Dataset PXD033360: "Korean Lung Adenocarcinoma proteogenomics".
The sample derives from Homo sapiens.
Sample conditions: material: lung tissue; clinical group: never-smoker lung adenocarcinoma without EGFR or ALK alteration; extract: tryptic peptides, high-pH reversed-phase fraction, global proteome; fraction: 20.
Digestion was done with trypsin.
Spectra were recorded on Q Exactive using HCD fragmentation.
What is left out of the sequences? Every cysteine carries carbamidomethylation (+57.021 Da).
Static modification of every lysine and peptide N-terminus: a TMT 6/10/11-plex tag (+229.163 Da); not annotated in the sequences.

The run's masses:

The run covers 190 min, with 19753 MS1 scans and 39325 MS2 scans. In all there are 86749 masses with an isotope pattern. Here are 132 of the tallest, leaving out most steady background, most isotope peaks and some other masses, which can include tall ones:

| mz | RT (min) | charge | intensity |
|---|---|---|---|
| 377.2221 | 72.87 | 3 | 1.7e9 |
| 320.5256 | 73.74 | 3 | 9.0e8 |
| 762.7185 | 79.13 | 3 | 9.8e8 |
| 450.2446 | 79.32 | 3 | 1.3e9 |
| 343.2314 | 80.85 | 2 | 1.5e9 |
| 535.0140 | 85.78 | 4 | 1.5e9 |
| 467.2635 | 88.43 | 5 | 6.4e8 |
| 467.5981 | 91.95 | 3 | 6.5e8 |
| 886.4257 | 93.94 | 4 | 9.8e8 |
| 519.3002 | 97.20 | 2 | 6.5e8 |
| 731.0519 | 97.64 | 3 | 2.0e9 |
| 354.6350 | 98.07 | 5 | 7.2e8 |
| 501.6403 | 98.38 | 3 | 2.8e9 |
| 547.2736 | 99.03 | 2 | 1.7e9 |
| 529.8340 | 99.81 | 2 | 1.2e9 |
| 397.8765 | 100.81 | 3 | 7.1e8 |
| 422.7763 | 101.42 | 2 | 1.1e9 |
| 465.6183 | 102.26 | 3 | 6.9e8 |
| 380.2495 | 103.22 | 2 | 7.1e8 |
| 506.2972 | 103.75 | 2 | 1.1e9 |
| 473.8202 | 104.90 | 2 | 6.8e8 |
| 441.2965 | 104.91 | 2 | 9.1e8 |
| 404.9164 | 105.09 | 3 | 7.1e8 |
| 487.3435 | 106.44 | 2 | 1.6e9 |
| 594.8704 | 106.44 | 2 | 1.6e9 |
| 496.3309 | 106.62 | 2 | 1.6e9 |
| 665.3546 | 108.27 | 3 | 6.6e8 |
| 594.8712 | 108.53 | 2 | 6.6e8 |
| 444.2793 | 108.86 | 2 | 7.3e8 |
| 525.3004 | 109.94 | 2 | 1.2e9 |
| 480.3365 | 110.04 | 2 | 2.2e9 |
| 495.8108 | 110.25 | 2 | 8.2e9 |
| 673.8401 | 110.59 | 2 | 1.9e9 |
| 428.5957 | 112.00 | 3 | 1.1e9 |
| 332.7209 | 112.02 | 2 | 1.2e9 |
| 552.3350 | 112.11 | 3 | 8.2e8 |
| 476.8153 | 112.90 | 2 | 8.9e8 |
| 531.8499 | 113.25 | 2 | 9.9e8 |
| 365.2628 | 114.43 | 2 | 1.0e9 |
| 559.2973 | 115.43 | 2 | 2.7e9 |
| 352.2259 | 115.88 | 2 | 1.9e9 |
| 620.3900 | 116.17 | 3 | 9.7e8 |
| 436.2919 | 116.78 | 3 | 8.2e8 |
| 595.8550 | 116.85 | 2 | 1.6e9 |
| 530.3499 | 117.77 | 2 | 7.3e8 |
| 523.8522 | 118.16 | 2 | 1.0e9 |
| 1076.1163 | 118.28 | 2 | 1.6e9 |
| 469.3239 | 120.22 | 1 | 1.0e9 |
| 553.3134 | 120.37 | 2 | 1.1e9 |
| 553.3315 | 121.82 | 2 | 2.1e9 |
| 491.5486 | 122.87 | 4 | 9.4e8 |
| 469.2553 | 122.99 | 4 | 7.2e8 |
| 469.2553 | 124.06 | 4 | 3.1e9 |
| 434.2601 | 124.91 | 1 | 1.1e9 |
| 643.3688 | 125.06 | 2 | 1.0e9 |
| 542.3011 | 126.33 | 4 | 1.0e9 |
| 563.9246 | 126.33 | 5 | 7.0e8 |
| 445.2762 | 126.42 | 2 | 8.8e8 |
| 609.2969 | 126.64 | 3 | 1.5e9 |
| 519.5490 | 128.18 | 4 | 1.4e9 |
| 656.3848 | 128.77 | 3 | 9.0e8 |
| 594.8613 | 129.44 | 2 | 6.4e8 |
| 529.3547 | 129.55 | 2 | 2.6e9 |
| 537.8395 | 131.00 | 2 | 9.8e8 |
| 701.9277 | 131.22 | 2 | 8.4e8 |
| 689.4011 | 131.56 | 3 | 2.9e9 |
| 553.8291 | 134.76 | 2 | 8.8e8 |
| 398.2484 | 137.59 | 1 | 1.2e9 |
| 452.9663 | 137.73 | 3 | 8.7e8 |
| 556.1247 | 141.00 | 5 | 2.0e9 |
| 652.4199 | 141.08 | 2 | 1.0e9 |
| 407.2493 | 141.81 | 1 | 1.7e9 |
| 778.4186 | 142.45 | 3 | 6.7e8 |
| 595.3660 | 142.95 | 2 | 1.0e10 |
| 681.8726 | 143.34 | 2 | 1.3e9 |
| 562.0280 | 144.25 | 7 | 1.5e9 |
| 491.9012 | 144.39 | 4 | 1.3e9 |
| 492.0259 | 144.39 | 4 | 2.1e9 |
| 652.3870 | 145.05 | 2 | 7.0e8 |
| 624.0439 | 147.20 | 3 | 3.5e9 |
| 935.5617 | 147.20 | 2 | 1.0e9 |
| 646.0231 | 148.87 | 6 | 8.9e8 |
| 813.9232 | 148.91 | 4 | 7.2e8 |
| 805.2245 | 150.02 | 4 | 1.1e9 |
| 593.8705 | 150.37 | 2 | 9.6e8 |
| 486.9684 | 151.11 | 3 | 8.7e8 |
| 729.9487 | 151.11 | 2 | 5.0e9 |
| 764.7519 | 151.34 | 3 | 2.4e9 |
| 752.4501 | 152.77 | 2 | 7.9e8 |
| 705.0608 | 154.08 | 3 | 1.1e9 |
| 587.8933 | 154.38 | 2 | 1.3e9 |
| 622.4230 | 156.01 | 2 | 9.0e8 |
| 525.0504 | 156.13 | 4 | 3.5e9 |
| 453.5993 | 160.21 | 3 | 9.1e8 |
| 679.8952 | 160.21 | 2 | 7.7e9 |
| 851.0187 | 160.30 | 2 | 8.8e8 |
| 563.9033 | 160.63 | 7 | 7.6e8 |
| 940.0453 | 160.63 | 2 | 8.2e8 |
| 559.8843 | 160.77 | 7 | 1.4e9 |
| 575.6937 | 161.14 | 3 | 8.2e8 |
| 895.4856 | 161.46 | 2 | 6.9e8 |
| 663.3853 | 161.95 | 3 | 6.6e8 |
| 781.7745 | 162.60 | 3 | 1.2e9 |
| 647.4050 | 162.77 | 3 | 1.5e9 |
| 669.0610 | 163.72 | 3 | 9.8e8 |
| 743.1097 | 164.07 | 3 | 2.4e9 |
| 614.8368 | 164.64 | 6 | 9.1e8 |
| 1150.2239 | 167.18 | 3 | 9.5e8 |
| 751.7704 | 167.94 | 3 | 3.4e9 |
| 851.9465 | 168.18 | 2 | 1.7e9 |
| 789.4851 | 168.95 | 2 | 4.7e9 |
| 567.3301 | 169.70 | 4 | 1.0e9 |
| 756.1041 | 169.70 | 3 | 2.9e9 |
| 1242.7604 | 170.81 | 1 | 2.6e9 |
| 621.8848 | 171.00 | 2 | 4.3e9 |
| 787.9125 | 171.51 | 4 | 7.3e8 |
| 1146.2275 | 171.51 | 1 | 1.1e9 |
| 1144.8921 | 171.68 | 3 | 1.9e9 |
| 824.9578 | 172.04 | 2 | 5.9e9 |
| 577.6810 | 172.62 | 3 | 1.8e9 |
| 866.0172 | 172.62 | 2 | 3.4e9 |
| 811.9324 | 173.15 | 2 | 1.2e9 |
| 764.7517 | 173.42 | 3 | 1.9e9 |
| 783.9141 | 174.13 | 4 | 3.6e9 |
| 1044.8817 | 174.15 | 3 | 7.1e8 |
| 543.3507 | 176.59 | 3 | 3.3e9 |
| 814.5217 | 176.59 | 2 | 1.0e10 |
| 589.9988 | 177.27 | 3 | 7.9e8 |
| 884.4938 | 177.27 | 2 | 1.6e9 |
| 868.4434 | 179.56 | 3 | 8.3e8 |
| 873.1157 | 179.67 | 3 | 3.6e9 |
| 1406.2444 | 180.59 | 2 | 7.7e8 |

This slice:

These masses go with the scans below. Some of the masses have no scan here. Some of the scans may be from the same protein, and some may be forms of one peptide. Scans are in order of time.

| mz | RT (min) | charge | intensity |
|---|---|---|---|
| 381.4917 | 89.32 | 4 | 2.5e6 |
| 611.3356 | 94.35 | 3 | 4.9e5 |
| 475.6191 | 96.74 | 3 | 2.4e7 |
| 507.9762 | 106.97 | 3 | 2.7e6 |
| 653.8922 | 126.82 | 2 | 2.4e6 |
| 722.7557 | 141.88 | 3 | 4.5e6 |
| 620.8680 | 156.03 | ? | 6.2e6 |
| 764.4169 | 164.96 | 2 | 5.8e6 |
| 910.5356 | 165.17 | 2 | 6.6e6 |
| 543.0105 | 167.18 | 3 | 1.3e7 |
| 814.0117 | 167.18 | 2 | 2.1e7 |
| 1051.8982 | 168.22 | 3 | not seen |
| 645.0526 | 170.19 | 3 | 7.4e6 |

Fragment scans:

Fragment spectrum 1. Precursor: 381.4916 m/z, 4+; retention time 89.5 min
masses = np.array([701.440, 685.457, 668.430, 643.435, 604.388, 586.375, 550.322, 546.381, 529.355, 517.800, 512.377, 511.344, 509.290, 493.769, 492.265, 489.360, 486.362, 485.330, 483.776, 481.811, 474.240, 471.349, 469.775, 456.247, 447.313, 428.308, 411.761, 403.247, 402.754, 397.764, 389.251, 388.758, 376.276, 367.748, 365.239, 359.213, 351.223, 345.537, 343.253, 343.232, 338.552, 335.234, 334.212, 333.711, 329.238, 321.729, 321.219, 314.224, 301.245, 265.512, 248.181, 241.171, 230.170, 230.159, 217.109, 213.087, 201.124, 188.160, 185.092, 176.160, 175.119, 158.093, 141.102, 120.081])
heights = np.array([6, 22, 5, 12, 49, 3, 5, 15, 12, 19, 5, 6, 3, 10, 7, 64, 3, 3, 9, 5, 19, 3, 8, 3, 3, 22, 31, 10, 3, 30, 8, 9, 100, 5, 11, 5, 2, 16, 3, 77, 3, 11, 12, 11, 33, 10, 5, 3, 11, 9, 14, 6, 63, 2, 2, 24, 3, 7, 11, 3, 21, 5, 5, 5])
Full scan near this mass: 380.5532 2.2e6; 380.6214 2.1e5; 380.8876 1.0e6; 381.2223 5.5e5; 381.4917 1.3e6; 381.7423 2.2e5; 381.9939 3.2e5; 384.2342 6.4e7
Call: VVTRHPDLK (99%)
Fragment matches: {"185.092": "int(PD-CO)", "201.124": "int(VT)", "213.087": "int(PD)", "230.170": "cleaved tag", "301.245": "a1", "329.238": "b1", "343.232": "b4++", "345.537": "b7+++", "351.223": "y4++", "376.276": "y1", "402.754": "b5-H2O++", "403.247": "b5-NH3++", "411.761": "b5++", "428.308": "b2", "471.349": "y2-H2O", "489.360": "y2", "492.265": "int(TRHP)", "509.290": "b7-NH3++", "511.344": "b3-H2O", "517.800": "b7++", "529.355": "b3", "586.375": "y3-H2O", "604.388": "y3", "668.430": "b4-NH3", "685.457": "b4", "701.440": "y4"}

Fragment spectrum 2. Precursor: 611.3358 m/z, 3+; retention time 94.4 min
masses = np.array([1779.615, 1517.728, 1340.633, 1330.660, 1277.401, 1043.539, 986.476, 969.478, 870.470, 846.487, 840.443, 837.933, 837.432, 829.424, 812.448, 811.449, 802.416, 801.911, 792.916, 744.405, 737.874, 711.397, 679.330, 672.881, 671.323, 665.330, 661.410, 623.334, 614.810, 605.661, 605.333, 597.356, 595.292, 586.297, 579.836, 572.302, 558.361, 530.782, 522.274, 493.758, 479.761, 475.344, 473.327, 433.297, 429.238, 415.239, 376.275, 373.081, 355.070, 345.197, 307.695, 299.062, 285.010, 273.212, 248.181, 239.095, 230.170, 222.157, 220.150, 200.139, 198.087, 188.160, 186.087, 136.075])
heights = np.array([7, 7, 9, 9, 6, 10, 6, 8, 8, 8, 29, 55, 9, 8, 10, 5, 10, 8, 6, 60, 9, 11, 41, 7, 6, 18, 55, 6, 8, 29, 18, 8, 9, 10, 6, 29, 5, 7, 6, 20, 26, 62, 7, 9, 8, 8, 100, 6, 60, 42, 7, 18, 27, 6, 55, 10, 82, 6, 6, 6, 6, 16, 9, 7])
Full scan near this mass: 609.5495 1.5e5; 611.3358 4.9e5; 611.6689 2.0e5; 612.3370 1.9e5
Call: DLRGGEEGQGEVK (99%)
Fragment matches: {"186.087": "int(GQ)", "230.170": "cleaved tag", "307.695": "b3++", "345.197": "b1", "376.275": "y1", "415.239": "y6-NH3++", "429.238": "b6++", "475.344": "y2", "479.761": "y7-NH3++", "493.758": "b7++", "522.274": "b8++", "586.297": "b9++", "597.356": "b3-NH3", "605.333": "prec-H2O+++", "605.661": "prec-NH3+++", "614.810": "b10++", "661.410": "y4", "679.330": "b11++", "711.397": "b5-NH3", "744.405": "y12++", "840.443": "b6-NH3", "846.487": "y6", "969.478": "b7-NH3", "1043.539": "b8", "1340.633": "b11-NH3"}

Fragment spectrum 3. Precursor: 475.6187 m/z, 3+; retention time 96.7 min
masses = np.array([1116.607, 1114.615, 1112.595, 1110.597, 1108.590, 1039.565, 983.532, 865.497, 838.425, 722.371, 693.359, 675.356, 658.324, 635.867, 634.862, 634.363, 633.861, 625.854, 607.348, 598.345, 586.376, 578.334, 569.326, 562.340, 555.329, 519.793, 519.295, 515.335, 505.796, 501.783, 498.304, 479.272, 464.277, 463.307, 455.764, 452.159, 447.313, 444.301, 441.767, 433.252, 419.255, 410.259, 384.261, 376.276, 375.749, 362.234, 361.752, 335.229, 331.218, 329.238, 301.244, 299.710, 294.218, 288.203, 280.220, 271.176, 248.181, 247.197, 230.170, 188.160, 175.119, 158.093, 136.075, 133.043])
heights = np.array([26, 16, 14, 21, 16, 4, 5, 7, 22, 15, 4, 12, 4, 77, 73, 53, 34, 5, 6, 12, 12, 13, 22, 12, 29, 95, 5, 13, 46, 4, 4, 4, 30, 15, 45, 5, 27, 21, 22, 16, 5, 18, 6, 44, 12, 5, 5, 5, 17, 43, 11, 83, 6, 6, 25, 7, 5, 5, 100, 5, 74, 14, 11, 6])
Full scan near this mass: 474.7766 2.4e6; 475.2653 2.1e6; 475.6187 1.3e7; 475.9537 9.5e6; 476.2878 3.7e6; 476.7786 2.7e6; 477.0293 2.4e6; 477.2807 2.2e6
Call: KYCQVIR (99%)
Fragment matches: {"133.043": "imm. C(cam)", "136.075": "imm. Y", "158.093": "y1-NH3", "175.119": "y1", "230.170": "cleaved tag", "271.176": "y2-NH3", "288.203": "y2", "294.218": "b1++", "375.749": "b2++", "452.159": "int(YCQ)", "455.764": "b3++", "498.304": "y4-NH3", "515.335": "y4", "519.793": "b4++", "569.326": "b5++", "675.356": "y5", "838.425": "y6"}

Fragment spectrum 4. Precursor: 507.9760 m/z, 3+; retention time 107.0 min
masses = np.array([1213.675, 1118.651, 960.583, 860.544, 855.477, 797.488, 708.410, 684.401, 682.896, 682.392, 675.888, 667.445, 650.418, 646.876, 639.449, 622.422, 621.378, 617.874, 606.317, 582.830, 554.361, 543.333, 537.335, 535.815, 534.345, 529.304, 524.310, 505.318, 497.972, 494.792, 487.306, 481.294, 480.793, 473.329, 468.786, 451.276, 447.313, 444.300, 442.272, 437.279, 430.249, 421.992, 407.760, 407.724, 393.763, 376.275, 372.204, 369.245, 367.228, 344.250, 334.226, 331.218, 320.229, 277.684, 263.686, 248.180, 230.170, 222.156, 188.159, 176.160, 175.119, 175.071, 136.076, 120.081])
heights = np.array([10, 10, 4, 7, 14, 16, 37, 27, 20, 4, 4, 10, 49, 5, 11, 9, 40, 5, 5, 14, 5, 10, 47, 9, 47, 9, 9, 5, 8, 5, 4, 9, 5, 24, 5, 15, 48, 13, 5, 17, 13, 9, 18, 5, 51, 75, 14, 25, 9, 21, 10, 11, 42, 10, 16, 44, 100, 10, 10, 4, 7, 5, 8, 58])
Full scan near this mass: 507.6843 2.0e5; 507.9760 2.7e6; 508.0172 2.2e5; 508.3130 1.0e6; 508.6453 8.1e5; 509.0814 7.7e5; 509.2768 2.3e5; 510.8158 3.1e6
Call: RPALFSSSAK (99%)
Fragment matches: {"120.081": "imm. F", "175.071": "int(SS)", "230.170": "cleaved tag", "277.684": "b3++", "334.226": "b4++", "376.275": "y1", "407.760": "b5++", "442.272": "b6-H2O++", "447.313": "y2", "451.276": "b6++", "494.792": "b7++", "529.304": "b8-H2O++", "534.345": "y3", "537.335": "b3-NH3", "554.361": "b3", "621.378": "y4", "639.449": "a4", "650.418": "b4-NH3", "667.445": "b4", "708.410": "y5", "797.488": "b5-NH3", "855.477": "y6"}

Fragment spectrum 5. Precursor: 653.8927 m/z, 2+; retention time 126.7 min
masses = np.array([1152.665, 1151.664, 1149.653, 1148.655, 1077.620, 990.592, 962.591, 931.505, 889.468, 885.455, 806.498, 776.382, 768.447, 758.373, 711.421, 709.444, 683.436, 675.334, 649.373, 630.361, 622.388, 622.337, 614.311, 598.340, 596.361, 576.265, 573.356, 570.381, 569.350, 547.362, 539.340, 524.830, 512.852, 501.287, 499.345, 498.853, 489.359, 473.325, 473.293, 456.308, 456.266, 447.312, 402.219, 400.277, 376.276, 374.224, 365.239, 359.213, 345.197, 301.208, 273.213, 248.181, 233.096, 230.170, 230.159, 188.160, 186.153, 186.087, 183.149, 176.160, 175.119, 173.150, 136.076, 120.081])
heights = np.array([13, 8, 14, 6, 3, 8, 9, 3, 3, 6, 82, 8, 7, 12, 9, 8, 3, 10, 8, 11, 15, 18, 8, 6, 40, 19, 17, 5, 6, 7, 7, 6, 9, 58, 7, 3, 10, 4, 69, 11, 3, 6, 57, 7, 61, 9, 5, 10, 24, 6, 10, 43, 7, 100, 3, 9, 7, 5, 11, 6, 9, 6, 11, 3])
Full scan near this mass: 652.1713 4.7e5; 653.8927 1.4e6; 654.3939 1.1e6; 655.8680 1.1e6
Call: DGVPIGYK (99%)
Fragment matches: {"136.076": "imm. Y", "230.170": "cleaved tag", "345.197": "b1", "374.224": "a2", "376.276": "y1", "402.219": "b2", "473.293": "a3", "501.287": "b3", "539.340": "y2", "596.361": "y3", "598.340": "b4", "709.444": "y4", "711.421": "b5", "768.447": "b6", "806.498": "y5", "931.505": "b7", "962.591": "y7"}

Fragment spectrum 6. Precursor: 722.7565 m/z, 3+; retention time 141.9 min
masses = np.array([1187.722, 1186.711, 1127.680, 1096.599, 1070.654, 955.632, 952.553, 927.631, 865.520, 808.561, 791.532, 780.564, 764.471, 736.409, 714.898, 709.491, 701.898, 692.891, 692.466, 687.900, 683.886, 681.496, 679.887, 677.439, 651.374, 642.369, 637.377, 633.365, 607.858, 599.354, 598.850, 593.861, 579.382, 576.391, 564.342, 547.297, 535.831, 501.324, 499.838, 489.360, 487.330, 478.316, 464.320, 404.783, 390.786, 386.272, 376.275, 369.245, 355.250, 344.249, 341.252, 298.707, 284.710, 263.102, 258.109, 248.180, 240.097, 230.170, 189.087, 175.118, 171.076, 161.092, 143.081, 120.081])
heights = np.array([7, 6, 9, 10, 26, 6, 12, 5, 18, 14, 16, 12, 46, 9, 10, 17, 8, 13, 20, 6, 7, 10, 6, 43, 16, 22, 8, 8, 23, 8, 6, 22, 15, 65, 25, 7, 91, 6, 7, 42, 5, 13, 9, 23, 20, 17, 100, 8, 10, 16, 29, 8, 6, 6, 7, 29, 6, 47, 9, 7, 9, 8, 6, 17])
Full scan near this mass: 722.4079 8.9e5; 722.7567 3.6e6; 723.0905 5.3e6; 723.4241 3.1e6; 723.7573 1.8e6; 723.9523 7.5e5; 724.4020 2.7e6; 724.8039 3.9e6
Call: RPLIVFDGSSTSTSIK (99%)
Fragment matches: {"120.081": "imm. F", "161.092": "int(ST-CO)", "171.076": "int(ST-H2O)", "189.087": "int(ST)", "230.170": "cleaved tag", "263.102": "int(FD)", "298.707": "b3++", "355.250": "b4++", "376.275": "y1", "386.272": "b1", "404.783": "b5++", "478.316": "b6++", "489.360": "y2", "535.831": "b7++", "564.342": "b8++", "576.391": "y3", "579.382": "b3-NH3", "598.850": "b9-H2O++", "599.354": "b9-H2O++ isotope", "607.858": "b9++", "642.369": "b10-H2O++", "651.374": "b10++", "677.439": "y4", "681.496": "a4", "692.466": "b4-NH3", "692.891": "b11-H2O++", "701.898": "b11++", "709.491": "b4", "736.409": "b12-H2O++", "764.471": "y5", "780.564": "a5", "791.532": "b5-NH3", "808.561": "b5", "865.520": "y6", "927.631": "a6", "952.553": "y7", "955.632": "b6", "1070.654": "b7", "1096.599": "y9", "1127.680": "b8"}

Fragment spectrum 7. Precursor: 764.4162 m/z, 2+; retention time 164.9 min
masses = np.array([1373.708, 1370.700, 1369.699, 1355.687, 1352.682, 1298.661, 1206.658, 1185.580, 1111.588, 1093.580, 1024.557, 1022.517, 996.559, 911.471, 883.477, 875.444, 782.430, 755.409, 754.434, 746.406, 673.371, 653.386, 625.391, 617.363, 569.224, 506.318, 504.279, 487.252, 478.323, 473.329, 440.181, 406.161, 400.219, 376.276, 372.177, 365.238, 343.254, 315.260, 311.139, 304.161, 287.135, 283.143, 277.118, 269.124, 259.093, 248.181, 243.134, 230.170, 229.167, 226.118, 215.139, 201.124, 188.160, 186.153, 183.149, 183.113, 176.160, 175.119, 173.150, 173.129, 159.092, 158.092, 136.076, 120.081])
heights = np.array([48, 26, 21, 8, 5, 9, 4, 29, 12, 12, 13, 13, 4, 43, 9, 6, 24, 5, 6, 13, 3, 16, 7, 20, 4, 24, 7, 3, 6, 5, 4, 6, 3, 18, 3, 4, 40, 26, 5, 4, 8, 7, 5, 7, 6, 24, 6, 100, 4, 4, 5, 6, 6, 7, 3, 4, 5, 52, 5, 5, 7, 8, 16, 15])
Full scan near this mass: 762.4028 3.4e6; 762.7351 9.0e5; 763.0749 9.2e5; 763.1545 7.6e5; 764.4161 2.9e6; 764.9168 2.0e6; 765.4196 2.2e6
Call: LYFEELSLER (99%)
Fragment matches: {"120.081": "imm. F", "136.076": "imm. Y", "158.092": "y1-NH3", "173.129": "int(LS-CO)", "175.119": "y1", "183.113": "int(LS-H2O)", "201.124": "int(LS)", "215.139": "int(EL-CO)", "230.170": "cleaved tag", "243.134": "int(EL)", "259.093": "int(EE)", "277.118": "int(FE)", "283.143": "int(YF-CO)", "287.135": "y2-NH3", "304.161": "y2", "311.139": "int(YF)", "315.260": "a1", "343.254": "b1", "372.177": "int(EEL)", "400.219": "y3-NH3", "406.161": "int(FEE)", "440.181": "int(YFE)", "478.323": "a2", "487.252": "y4-NH3", "504.279": "y4", "506.318": "b2", "569.224": "int(YFEE)", "617.363": "y5", "625.391": "a3", "653.386": "b3", "746.406": "y6", "754.434": "a4", "755.409": "prec-H2O++", "782.430": "b4", "875.444": "y7", "883.477": "a5", "911.471": "b5", "996.559": "a6", "1022.517": "y8", "1024.557": "b6", "1093.580": "b7-H2O", "1111.588": "b7", "1185.580": "y9", "1206.658": "b8-H2O"}

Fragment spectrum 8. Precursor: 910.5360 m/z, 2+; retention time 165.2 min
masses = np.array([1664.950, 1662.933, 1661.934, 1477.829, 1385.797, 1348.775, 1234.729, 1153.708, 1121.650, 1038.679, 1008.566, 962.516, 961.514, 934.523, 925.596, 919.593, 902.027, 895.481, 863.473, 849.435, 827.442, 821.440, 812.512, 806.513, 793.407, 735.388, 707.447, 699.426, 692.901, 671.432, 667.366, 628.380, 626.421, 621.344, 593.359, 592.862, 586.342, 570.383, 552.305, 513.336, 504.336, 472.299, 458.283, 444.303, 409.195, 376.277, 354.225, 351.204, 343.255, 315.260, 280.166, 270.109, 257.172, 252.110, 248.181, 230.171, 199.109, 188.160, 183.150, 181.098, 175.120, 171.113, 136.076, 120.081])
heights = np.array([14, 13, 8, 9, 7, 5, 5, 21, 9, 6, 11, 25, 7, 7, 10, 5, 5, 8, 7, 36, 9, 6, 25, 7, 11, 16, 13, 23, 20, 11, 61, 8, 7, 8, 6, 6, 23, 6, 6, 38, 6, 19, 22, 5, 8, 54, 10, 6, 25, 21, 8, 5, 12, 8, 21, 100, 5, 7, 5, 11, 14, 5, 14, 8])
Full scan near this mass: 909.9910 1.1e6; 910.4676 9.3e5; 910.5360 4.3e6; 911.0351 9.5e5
Call: LENLLLLDLQHNR (99%)
Fragment matches: {"175.120": "y1", "230.171": "cleaved tag", "315.260": "a1", "343.255": "b1", "409.195": "y3-NH3", "444.303": "a2", "472.299": "b2", "586.342": "b3", "667.366": "y5", "671.432": "a4", "699.426": "b4", "812.512": "b5", "895.481": "y7", "902.027": "prec-NH3++", "925.596": "b6", "1008.566": "y8", "1038.679": "b7", "1121.650": "y9", "1153.708": "b8", "1234.729": "y10", "1348.775": "y11", "1477.829": "y12"}

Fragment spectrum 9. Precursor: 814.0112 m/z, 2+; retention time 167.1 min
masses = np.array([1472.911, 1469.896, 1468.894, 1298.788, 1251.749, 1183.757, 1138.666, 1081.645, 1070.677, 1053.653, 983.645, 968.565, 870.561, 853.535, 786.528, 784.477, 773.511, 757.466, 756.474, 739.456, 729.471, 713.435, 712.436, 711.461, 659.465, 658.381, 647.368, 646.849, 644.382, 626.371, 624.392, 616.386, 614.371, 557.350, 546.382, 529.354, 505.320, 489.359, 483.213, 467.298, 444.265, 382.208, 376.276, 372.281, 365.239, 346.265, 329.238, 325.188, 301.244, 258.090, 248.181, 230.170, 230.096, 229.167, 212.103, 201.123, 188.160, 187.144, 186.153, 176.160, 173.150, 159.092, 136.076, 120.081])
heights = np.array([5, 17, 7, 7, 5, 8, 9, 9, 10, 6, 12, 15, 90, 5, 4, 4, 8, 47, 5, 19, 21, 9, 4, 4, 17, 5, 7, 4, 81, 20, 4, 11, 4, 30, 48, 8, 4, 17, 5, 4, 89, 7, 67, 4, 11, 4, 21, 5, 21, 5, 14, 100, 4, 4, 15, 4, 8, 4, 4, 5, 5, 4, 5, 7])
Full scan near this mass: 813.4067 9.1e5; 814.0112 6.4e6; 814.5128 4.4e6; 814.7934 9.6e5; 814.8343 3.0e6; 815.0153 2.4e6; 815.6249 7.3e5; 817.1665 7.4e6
Call: VDLSLPNIGIK (99%)
Fragment matches: {"201.123": "int(LS)", "212.103": "int(PN)", "230.170": "cleaved tag", "301.244": "a1", "325.188": "int(LPN)", "329.238": "b1", "376.276": "y1", "382.208": "int(PNIG)", "444.265": "b2", "489.359": "y2", "529.354": "a3", "546.382": "y3", "557.350": "b3", "616.386": "a4", "626.371": "b4-H2O", "644.382": "b4", "659.465": "y4", "729.471": "a5", "739.456": "b5-H2O", "756.474": "y5-NH3", "757.466": "b5", "773.511": "y5", "853.535": "y6-NH3", "870.561": "y6", "968.565": "b7", "983.645": "y7", "1053.653": "y8-NH3", "1070.677": "y8", "1081.645": "b8", "1138.666": "b9", "1183.757": "y9", "1251.749": "b10", "1298.788": "y10"}

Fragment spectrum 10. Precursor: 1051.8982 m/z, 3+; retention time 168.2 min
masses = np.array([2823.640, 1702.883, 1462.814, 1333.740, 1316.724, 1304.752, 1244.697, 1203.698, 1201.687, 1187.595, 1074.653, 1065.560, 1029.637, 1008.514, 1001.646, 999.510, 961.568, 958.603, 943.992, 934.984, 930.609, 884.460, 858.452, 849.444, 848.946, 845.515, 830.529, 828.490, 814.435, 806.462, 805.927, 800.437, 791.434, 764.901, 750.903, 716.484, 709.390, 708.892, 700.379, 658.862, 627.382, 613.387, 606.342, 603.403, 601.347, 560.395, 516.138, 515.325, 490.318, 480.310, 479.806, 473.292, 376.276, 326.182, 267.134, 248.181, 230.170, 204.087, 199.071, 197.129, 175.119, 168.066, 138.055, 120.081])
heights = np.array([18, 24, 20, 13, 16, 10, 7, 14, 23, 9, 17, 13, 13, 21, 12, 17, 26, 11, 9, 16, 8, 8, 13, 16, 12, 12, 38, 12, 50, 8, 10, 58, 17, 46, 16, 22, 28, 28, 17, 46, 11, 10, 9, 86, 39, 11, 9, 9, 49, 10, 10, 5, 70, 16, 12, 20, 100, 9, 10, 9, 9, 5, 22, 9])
Call: RLFAQLAGDDM[Oxidation]EVSATELMNILNK (99%)
Fragment matches: {"120.081": "imm. F", "230.170": "cleaved tag", "376.276": "y1", "473.292": "y2-NH3", "479.806": "b6++", "480.310": "b6++ isotope", "490.318": "y2", "515.325": "b7++", "601.347": "b9++", "603.403": "y3", "658.862": "b10++", "716.484": "y4", "828.490": "b5-NH3", "830.529": "y5", "845.515": "b5", "930.609": "a6", "958.603": "b6", "961.568": "y6", "1001.646": "a7", "1029.637": "b7", "1074.653": "y7", "1201.687": "b9", "1203.698": "y8", "1304.752": "y9", "1316.724": "b10", "1462.814": "y11"}

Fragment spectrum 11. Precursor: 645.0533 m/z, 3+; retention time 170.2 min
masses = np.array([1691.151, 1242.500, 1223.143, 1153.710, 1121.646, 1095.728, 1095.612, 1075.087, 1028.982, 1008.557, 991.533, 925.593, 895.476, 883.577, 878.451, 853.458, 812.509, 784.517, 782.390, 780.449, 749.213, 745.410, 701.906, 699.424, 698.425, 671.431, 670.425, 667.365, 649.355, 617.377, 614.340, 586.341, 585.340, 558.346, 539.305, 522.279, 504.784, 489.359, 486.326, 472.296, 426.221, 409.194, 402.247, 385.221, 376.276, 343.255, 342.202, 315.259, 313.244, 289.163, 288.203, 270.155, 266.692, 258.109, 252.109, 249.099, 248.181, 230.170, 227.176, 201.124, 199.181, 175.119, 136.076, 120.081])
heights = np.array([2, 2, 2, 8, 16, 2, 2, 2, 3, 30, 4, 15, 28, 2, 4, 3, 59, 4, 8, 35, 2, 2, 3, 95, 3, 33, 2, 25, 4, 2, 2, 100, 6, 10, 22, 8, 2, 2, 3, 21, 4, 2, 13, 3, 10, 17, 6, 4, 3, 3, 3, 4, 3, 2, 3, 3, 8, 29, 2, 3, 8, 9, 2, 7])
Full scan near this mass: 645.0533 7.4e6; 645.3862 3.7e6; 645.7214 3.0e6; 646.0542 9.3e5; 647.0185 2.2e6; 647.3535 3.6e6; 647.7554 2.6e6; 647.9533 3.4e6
Against scan 8, this peptide measures about 113.08 Da heavier. The peaks in common include that scan's b1, b2, b3, b4, b5, b6 and b8. Shifted by that mass: scan 8's y1 to 288.203 (y2 here), y5 to 780.449 (y6 here), y7 to 1008.557 (y8 here), y8 to 1121.646 (y9 here).
Call: LENLLLLDLQHNRL (99%)
Fragment matches: {"199.181": "int(LL-CO)", "227.176": "int(LL)", "230.170": "cleaved tag", "252.109": "int(HN)", "270.155": "y4++", "288.203": "y2", "315.259": "a1", "342.202": "int(LLD)", "343.255": "b1", "385.221": "y3-NH3", "402.247": "y3", "472.296": "b2", "504.784": "y8++", "522.279": "y4-NH3", "539.305": "y4", "558.346": "a3", "586.341": "b3", "667.365": "y5", "671.431": "a4", "699.424": "b4", "780.449": "y6", "784.517": "a5", "812.509": "b5", "878.451": "y7-NH3", "895.476": "y7", "925.593": "b6", "991.533": "y8-NH3", "1008.557": "y8", "1121.646": "y9", "1153.710": "b8"}

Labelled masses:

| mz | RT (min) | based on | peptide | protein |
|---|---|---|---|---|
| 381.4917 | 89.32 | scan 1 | VVTRHPDLK | CAPNS1 |
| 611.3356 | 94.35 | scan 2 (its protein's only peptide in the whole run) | DLRGGEEGQGEVK | CDR2L (rests on one peptide) |
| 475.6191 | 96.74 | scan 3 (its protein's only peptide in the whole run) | KYCQVIR | RPL3 (rests on one peptide) |
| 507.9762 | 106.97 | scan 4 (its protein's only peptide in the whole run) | RPALFSSSAK | GTF3C5 (rests on one peptide) |
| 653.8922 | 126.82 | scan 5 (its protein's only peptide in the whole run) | DGVPIGYK | PPIH (rests on one peptide) |
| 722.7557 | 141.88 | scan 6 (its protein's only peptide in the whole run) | RPLIVFDGSSTSTSIK | C2orf49 (rests on one peptide) |
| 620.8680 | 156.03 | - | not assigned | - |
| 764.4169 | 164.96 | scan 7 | LYFEELSLER | CPS1 |
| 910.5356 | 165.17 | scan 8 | LENLLLLDLQHNR | PRELP |
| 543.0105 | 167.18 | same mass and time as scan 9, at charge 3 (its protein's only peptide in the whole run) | VDLSLPNIGIK | MVK (rests on one peptide) |
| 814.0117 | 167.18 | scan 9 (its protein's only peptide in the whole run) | VDLSLPNIGIK | MVK (rests on one peptide) |
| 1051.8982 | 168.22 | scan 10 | RLFAQLAGDDM[Oxidation]EVSATELMNILNK | CAPNS1 |
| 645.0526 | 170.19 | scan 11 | LENLLLLDLQHNRL | PRELP |

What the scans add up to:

- Scans 1 and 10: 2 peptides of Calpain small subunit 1 (CAPNS1, P04632). These scans cover residues 103-135 of its 268 residues.
- Scans 8 and 11: 2 peptides of Prolargin (PRELP, P51888). These scans cover residues 194-207 of its 382 residues.